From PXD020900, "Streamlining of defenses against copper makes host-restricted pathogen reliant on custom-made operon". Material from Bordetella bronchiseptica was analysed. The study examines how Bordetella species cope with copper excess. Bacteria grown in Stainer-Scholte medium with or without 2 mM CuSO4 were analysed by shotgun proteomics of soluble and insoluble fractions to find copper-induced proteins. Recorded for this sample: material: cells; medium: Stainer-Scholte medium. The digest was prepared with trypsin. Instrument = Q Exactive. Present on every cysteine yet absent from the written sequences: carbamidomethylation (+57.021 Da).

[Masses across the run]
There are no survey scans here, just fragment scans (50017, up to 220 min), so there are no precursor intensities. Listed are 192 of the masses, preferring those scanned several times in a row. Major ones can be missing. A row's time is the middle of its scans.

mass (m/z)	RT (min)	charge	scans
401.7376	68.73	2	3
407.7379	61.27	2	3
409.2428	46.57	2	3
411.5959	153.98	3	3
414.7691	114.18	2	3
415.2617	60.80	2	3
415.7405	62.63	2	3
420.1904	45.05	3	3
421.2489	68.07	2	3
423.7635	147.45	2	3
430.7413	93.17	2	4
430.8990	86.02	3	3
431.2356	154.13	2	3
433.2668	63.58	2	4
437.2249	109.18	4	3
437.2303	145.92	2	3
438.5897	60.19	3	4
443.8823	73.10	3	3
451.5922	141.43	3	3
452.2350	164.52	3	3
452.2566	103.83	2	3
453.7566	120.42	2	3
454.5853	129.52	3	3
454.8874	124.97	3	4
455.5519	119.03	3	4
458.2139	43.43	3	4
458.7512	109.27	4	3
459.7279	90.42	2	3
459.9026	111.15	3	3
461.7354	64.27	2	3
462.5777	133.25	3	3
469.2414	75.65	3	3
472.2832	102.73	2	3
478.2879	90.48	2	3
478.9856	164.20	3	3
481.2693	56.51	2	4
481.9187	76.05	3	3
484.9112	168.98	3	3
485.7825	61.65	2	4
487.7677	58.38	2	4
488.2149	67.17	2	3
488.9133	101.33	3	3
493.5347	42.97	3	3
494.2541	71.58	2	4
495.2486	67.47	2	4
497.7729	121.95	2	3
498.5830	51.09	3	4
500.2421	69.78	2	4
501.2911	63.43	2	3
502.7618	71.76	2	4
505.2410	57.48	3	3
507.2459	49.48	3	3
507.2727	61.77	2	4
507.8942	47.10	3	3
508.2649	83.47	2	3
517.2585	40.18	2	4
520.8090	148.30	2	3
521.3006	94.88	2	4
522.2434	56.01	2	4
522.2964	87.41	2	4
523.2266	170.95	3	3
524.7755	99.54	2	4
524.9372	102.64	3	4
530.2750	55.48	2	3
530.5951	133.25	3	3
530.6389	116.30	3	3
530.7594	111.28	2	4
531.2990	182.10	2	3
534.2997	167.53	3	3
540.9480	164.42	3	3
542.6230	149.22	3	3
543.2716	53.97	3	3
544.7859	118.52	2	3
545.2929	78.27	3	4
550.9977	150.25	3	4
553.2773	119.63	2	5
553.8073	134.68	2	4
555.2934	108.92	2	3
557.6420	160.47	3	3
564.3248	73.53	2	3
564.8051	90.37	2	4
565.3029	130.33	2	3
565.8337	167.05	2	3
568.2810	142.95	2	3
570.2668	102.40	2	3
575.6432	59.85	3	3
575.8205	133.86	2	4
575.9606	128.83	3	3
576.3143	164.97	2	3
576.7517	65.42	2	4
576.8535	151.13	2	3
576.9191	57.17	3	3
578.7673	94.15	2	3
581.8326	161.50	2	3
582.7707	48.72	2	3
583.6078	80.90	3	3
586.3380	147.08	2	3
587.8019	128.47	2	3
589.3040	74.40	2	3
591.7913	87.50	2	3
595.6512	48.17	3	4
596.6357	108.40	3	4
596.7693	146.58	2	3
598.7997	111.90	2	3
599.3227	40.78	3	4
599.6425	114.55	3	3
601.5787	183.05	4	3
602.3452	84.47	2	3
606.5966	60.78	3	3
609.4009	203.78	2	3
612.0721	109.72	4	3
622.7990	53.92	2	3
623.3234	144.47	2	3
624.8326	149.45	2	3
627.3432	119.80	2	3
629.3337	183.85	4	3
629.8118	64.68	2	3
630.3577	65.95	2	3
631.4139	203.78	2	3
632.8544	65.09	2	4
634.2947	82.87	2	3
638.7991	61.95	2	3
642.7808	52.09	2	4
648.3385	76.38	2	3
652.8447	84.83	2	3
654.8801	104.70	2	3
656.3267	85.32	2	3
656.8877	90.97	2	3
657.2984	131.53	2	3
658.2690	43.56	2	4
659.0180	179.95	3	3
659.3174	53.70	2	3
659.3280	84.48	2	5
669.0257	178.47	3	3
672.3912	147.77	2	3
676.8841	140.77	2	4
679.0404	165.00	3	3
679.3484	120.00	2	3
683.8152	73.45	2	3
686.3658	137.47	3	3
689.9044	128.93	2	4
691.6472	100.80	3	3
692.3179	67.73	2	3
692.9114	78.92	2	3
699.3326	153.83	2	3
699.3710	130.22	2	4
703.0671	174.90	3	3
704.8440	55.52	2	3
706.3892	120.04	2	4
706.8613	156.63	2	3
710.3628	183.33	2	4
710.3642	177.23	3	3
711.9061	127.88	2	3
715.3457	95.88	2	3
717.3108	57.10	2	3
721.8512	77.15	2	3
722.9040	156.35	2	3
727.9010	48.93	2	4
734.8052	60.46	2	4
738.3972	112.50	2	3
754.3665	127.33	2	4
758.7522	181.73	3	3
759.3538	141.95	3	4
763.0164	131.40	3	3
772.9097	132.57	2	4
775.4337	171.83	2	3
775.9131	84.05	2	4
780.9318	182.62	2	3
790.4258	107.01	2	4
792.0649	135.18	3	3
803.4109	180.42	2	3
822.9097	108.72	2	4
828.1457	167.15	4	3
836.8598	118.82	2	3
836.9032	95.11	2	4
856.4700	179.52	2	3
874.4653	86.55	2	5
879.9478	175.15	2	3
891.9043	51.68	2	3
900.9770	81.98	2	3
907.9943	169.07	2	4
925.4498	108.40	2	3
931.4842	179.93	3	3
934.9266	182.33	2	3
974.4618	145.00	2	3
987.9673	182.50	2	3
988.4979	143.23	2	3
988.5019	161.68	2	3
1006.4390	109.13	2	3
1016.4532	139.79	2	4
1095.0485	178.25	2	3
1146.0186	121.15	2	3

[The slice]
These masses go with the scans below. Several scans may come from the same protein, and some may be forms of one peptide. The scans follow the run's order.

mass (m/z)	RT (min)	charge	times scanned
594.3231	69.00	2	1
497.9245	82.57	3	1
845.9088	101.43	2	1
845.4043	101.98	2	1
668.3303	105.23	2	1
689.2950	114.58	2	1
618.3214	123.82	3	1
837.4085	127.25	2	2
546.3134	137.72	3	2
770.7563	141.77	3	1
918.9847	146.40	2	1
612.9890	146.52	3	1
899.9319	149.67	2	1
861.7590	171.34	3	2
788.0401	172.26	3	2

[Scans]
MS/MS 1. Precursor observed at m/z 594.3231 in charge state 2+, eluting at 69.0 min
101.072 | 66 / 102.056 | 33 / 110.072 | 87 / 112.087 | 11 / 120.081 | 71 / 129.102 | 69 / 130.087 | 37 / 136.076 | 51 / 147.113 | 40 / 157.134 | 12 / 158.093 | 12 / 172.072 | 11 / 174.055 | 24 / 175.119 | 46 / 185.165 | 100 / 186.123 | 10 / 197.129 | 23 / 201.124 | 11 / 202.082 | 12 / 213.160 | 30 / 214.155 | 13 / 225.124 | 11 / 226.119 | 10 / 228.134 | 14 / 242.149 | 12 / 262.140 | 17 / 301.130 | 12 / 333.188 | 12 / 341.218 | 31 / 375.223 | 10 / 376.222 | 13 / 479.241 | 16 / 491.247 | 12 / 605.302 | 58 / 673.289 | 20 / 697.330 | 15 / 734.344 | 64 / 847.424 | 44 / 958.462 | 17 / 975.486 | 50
Best match: LVQLEGSQSAR (99%)
Ions assigned:
175.119: y1
333.188: y3
605.302: y6
734.344: y7
847.424: y8
975.486: y9
213.160: b2
341.218: b3
158.093: y1-NH3
958.462: y9-NH3
479.241: y9-H2O++
185.165: a2
101.072: imm(Q)
102.056: imm(E)
112.087: imm(R-NH3)

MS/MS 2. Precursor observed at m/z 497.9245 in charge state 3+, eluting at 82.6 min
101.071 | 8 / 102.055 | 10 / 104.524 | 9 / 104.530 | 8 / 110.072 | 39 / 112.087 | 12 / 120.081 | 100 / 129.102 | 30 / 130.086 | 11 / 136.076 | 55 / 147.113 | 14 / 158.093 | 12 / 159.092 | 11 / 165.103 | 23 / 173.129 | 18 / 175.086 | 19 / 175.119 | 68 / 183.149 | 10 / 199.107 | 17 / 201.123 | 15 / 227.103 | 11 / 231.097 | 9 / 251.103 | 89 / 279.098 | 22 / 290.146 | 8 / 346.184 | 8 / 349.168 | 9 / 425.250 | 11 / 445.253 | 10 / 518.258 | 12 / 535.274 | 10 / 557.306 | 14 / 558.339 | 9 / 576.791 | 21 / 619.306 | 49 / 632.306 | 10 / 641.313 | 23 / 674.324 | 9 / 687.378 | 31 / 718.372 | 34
Best match: LPEGGYLAASDSRR (90%)
Ions assigned:
175.119: y1
346.184: y6++
576.791: y11++
641.313: y12++
158.093: y1-NH3
674.324: y6-NH3
632.306: y12-H2O++
183.149: a2
102.055: imm(E)
112.087: imm(R-NH3)
136.076: imm(Y)

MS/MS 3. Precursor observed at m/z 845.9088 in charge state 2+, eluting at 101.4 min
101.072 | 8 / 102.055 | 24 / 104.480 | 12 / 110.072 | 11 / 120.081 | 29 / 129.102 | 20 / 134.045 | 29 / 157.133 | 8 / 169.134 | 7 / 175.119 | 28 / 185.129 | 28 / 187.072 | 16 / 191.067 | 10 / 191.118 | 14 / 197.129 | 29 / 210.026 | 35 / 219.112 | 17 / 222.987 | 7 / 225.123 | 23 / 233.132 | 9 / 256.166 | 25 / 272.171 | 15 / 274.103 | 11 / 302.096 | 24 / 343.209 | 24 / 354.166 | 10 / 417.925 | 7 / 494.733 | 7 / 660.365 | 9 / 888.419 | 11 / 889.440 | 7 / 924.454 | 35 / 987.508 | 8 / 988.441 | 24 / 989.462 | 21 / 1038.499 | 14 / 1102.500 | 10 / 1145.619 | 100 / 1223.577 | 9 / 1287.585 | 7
Best match: LAAFGQNPQAM[+15.9949]SDAPR isolated at M+1 (99%)
Ions assigned:
175.119: y1
272.171: y2
343.209: y3
988.441: y9
494.733: y9++
1102.500: y10
1287.585: y12
185.129: b2
256.166: b3
924.454: y9-CH4SO
1038.499: y10-CH4SO
1223.577: y12-CH4SO
157.133: a2
274.103: int SDA
101.072: imm(Q)
120.081: imm(F)

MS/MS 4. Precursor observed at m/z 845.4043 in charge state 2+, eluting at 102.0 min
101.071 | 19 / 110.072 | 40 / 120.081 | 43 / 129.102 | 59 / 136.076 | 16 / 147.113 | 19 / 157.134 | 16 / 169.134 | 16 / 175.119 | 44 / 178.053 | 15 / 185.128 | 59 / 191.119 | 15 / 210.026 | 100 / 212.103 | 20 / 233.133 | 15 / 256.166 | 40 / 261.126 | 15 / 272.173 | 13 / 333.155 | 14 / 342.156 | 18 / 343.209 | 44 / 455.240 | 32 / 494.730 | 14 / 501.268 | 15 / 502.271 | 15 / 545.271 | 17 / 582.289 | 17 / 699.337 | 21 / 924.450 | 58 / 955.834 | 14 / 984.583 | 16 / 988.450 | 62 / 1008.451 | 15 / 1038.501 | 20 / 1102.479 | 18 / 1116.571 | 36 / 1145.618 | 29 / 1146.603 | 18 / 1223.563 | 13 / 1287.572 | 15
Best match: LAAFGQNPQAM[+15.9949]SDAPR (99%)
Ions assigned:
175.119: y1
272.173: y2
343.209: y3
545.271: y5
988.450: y9
494.730: y9++
1287.572: y12
185.128: b2
256.166: b3
924.450: y9-CH4SO
1038.501: y10-CH4SO
157.134: a2
333.155: int FGQ
101.071: imm(Q)
120.081: imm(F)

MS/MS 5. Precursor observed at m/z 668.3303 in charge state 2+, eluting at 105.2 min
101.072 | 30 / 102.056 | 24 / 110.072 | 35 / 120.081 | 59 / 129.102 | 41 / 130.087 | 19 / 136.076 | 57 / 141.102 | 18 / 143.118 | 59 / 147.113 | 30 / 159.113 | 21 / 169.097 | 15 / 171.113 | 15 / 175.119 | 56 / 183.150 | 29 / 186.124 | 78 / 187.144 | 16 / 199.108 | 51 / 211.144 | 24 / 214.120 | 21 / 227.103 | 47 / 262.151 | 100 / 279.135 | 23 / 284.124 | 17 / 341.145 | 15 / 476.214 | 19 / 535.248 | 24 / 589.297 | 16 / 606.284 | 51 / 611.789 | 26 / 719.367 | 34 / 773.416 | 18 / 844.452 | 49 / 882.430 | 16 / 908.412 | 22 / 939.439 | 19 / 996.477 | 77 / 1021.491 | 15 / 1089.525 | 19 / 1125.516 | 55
Best match: LPEGGYLAASDSR (99%)
Ions assigned:
175.119: y1
262.151: y2
535.248: y5
606.284: y6
719.367: y7
882.430: y8
996.477: y10
1125.516: y11
611.789: y12++
211.144: b2
183.150: a2
199.108: int PE-CO
227.103: int PE
284.124: int PEG
341.145: int PEGG
102.056: imm(E)
136.076: imm(Y)

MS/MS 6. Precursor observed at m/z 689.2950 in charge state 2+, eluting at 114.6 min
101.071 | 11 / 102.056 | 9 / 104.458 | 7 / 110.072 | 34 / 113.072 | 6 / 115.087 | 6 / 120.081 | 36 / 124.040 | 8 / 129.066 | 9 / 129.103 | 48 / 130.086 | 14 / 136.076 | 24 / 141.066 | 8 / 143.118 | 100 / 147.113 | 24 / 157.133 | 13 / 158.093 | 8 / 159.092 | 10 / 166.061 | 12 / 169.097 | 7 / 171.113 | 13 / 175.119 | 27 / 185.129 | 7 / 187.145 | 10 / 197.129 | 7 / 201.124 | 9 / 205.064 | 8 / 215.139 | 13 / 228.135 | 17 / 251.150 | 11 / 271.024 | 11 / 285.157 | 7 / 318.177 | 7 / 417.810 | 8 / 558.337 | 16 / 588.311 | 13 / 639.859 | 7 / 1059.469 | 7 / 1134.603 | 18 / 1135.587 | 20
Best match: no reliable match

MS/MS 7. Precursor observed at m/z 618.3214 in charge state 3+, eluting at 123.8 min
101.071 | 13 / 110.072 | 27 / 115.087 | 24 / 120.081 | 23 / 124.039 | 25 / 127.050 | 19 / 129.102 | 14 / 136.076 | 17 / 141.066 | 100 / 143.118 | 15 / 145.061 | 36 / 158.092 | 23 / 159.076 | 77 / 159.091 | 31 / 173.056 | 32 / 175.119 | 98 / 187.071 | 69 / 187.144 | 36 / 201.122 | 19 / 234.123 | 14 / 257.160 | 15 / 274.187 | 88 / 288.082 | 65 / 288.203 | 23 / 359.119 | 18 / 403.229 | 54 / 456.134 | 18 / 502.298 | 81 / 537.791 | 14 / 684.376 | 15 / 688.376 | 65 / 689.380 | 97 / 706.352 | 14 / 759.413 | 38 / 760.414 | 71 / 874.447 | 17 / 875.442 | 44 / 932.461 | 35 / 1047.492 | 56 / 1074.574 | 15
Best match: GM[+15.9949]NFVLTPGHVNQVAPR (90%)
Ions assigned:
175.119: y1
684.376: y6
1074.574: y10
537.791: y10++
158.092: y1-NH3
759.413: y14-NH3++
141.066: b2-CH4SO
101.071: imm(Q)
110.072: imm(H)
120.081: imm(F)

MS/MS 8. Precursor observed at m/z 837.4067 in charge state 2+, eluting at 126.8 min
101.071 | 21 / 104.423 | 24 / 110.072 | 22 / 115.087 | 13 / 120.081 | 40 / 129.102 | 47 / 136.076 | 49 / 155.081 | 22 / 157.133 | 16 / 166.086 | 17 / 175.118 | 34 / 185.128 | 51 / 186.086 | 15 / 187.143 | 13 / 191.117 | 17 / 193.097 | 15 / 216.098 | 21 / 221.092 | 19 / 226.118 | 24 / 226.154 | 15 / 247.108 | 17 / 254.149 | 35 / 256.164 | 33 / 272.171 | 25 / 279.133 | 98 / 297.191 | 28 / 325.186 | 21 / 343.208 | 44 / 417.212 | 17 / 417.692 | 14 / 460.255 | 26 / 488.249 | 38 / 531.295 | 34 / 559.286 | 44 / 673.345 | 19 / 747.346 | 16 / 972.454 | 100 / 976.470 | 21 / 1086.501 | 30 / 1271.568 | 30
Against scan 4, this peptide measures about 16.00 Da lighter. Shared peaks include that scan's b2, b3, y1, y2 and y3. Moved by the same mass: that scan's y9 to 972.454, y12 to 1271.568.
Best match: LAAFGQNPQAMSDAPR (99%)
Ions assigned:
175.118: y1
272.171: y2
343.208: y3
747.346: y7
972.454: y9
1086.501: y10
1271.568: y12
185.128: b2
256.164: b3
460.255: b5
157.133: a2
101.071: imm(Q)
120.081: imm(F)

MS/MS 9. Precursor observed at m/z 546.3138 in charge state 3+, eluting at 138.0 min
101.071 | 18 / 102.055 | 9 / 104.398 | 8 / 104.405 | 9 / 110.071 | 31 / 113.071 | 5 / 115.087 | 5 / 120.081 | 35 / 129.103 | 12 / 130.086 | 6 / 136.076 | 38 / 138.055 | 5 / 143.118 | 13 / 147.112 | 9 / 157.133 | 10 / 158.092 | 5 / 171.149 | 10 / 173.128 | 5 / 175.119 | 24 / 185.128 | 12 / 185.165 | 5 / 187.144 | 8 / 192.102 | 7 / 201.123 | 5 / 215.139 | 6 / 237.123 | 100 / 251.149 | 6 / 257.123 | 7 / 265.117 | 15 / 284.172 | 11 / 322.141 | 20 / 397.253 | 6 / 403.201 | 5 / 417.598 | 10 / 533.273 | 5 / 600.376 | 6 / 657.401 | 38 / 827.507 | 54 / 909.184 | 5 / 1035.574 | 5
Best match: not identified

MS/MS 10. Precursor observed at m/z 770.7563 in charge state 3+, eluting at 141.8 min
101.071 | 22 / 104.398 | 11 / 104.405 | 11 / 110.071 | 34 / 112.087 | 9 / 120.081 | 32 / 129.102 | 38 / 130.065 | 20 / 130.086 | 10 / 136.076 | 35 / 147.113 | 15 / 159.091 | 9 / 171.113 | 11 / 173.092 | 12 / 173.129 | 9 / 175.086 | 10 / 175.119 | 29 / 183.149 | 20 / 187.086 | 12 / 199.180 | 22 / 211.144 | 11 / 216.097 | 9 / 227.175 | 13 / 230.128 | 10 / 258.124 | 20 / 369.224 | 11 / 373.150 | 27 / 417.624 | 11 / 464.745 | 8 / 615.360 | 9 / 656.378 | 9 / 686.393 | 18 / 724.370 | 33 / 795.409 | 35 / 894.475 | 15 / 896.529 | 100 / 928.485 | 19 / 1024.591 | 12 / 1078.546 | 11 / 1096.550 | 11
Best match: KM[+15.9949]PVLASNAVATSQPLAAQAGLR (90%)
Ions assigned:
175.119: y1
615.360: y6
686.393: y7
896.529: y9
1024.591: y10
656.378: b6
928.485: b9
464.745: b9++
258.124: b2-H2O
101.071: imm(Q)
112.087: imm(R-NH3)

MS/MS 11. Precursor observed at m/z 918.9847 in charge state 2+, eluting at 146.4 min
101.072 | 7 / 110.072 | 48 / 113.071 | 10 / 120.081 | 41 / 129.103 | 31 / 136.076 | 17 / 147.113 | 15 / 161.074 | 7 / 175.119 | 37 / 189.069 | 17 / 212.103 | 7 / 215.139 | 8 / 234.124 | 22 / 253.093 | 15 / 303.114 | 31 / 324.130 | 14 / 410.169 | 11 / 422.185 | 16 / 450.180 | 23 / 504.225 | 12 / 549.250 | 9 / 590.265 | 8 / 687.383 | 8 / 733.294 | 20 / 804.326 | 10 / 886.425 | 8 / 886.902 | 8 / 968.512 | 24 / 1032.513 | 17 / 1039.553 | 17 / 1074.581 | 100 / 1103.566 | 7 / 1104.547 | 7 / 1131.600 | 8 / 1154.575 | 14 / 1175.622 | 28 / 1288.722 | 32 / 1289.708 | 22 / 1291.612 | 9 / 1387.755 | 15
Best match: GMNFVLTPGHVNQVAPR (90%)
Ions assigned:
175.119: y1
1074.581: y10
1175.622: y11
1288.722: y12
189.069: b2
303.114: b3
450.180: b4
549.250: b5
161.074: a2
422.185: a4
215.139: int LT
101.072: imm(Q)
110.072: imm(H)
120.081: imm(F)

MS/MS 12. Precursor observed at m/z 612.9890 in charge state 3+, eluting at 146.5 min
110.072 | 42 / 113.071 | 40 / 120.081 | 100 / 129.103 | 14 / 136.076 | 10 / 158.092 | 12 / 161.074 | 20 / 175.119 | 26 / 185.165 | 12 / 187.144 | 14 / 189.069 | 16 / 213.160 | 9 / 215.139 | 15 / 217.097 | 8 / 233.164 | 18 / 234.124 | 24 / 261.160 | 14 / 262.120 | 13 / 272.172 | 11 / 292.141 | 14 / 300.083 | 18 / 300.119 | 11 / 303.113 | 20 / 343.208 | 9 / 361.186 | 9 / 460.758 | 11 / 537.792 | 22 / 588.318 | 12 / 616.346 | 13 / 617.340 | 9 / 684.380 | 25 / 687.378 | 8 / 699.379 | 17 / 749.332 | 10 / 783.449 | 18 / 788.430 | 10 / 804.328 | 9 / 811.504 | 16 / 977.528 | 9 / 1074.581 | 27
Same neutral mass as scan 11, in a different charge state and at about the same time. The peaks in common include scan 11's b2, b3, y1 and y10.
Best match: GMNFVLTPGHVNQVAPR (99%)
Ions assigned:
175.119: y1
272.172: y2
343.208: y3
684.380: y6
783.449: y7
460.758: y8++
977.528: y9
1074.581: y10
537.792: y10++
588.318: y11++
189.069: b2
303.113: b3
158.092: y1-NH3
161.074: a2
185.165: int VL-CO
187.144: int LT-CO
213.160: int VL
215.139: int LT
234.124: int NF-CO
262.120: int NF
292.141: int PGH
361.186: int NFV
110.072: imm(H)
120.081: imm(F)

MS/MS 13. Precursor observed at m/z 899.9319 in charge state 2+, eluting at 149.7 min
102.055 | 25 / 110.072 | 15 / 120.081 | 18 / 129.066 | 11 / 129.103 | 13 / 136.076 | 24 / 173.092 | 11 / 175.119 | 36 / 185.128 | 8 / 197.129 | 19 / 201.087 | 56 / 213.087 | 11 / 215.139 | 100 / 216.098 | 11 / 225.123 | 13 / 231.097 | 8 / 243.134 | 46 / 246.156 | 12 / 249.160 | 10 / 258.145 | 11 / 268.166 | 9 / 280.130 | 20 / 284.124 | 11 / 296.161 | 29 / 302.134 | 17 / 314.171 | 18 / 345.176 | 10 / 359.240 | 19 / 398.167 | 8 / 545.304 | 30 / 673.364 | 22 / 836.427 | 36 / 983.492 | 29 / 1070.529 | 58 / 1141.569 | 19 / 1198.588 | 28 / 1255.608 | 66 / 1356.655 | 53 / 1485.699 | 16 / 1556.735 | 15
Best match: EIAETGGASFYQGELAR (99%)
Ions assigned:
175.119: y1
246.156: y2
359.240: y3
545.304: y5
673.364: y6
836.427: y7
983.492: y8
1070.529: y9
1141.569: y10
1198.588: y11
1255.608: y12
1356.655: y13
1485.699: y14
1556.735: y15
243.134: b2
314.171: b3
225.123: b2-H2O
296.161: b3-H2O
102.055: a1
215.139: a2
129.066: int GA
173.092: int AE-CO
185.128: int IA
201.087: int AE
213.087: int ET-H2O
216.098: int TGG
231.097: int ET
284.124: int AET-H2O
302.134: int AET
120.081: imm(F)
136.076: imm(Y)

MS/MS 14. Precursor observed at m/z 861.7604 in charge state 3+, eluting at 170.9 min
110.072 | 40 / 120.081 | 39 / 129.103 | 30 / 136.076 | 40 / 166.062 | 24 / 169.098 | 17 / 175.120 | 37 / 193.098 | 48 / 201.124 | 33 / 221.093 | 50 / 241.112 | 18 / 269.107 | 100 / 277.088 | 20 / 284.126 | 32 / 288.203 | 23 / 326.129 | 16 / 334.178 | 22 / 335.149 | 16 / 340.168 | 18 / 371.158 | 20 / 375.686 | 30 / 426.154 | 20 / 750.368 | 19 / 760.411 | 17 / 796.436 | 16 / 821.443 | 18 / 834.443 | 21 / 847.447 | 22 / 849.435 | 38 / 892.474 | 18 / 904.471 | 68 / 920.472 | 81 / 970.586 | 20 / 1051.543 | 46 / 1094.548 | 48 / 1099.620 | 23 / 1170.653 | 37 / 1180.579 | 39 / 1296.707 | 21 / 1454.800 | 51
Best match: DRGHNVAVAPADSLEFGSAQLICR (90%)
Ions assigned:
175.120: y1
335.149: y2
760.411: y6
847.447: y7
904.471: y8
1051.543: y9
1180.579: y10
340.168: b6++
750.368: b7
375.686: b7++
849.435: b8
920.472: b9
821.443: a8
892.474: a9
284.126: int PAD
371.158: int PADS
110.072: imm(H)
120.081: imm(F)
Further peaks fit a co-eluting peptide: MHGNLAENAALLAELR, charge 2, m/z 861.95; its peaks: b2 269.107, y2 288.203, b3 326.129, y10 1099.620, y11 1170.653, y14 1454.800

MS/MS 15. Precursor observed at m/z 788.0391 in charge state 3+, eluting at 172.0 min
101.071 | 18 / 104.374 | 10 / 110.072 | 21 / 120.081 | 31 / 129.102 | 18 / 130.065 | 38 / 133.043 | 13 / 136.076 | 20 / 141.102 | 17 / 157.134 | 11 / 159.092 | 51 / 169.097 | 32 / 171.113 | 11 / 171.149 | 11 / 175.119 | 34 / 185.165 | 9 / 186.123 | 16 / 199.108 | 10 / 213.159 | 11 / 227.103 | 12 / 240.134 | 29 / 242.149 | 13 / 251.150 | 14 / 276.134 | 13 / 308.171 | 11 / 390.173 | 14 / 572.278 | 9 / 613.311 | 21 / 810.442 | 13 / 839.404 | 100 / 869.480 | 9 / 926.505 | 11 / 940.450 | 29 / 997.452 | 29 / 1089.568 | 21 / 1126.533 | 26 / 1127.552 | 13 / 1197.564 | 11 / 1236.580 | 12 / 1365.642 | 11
Best match: LHGLNSSGCAPAAWTPEYFAGR (90%)
Ions assigned:
175.119: y1
613.311: y5
839.404: y7
940.450: y8
1126.533: y9
1197.564: y10
251.150: b2
308.171: b3
997.452: b10
1236.580: b13
141.102: int AP-CO
169.097: int AP
171.113: int GL
199.108: int TP
227.103: int PE
240.134: int APA
276.134: int FAG
110.072: imm(H)
120.081: imm(F)
133.043: imm(C(cam))
136.076: imm(Y)
159.092: imm(W)

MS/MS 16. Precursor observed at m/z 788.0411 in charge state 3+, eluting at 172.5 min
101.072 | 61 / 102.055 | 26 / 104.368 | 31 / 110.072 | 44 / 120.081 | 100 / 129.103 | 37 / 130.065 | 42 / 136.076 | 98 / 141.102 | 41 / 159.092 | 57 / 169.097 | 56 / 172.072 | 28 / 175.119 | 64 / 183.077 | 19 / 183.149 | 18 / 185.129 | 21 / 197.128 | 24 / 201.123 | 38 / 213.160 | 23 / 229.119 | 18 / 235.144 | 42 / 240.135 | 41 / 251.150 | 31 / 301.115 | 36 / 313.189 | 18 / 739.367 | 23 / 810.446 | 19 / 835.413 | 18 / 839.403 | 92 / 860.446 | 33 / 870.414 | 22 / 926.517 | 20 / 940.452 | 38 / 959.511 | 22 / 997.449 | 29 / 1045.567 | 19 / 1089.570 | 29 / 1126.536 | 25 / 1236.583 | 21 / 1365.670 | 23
The same precursor as scan 15. Shared peaks include scan 15's b2, b10, b13, y1, y7, y8 and y9.
Best match: LHGLNSSGCAPAAWTPEYFAGR (90%)
Ions assigned:
175.119: y1
839.403: y7
940.452: y8
1126.536: y9
1365.670: y12
251.150: b2
997.449: b10
1236.583: b13
141.102: int AP-CO
169.097: int AP
240.135: int APA
102.055: imm(E)
110.072: imm(H)
120.081: imm(F)
136.076: imm(Y)
159.092: imm(W)

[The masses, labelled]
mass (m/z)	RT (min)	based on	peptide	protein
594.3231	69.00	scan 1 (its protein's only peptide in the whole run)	LVQLEGSQSAR	NLPA lipoprotein (A0ABR4RJB1) (rests on one peptide)
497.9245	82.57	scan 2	LPEGGYLAASDSRR	Glutathione hydrolase proenzyme (A0ABR4R9E6)
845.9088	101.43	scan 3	LAAFGQNPQAM[+15.9949]SDAPR isolated at M+1	Glutathione hydrolase proenzyme (A0ABR4R9E6)
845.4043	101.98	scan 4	LAAFGQNPQAM[+15.9949]SDAPR	Glutathione hydrolase proenzyme (A0ABR4R9E6)
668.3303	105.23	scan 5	LPEGGYLAASDSR	Glutathione hydrolase proenzyme (A0ABR4R9E6)
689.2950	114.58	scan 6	no label	-
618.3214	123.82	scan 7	GM[+15.9949]NFVLTPGHVNQVAPR	Glutathione hydrolase proenzyme (A0ABR4R9E6)
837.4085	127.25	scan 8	LAAFGQNPQAMSDAPR	Glutathione hydrolase proenzyme (A0ABR4R9E6)
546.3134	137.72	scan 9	no label	-
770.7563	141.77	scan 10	KM[+15.9949]PVLASNAVATSQPLAAQAGLR	Glutathione hydrolase proenzyme (A0ABR4R9E6)
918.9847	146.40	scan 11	GMNFVLTPGHVNQVAPR	Glutathione hydrolase proenzyme (A0ABR4R9E6)
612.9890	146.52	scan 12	GMNFVLTPGHVNQVAPR	Glutathione hydrolase proenzyme (A0ABR4R9E6)
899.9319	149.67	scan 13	EIAETGGASFYQGELAR	Glutathione hydrolase proenzyme (A0ABR4R9E6)
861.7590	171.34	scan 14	DRGHNVAVAPADSLEFGSAQLICR	Glutathione hydrolase proenzyme (A0ABR4R9E6)
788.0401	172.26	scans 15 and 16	LHGLNSSGCAPAAWTPEYFAGR	Glutathione hydrolase proenzyme (A0ABR4R9E6)

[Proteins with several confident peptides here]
- Scans 2, 3, 4, 5, 7, 8, 10, 11, 12, 13, 14, 15 and 16: 8 peptides of Glutathione hydrolase proenzyme (ggt_2, A0ABR4R9E6). These scans cover residues 15-37, 80-101, 199-215, 390-406, 447-462 and 487-524 of its 531 residues.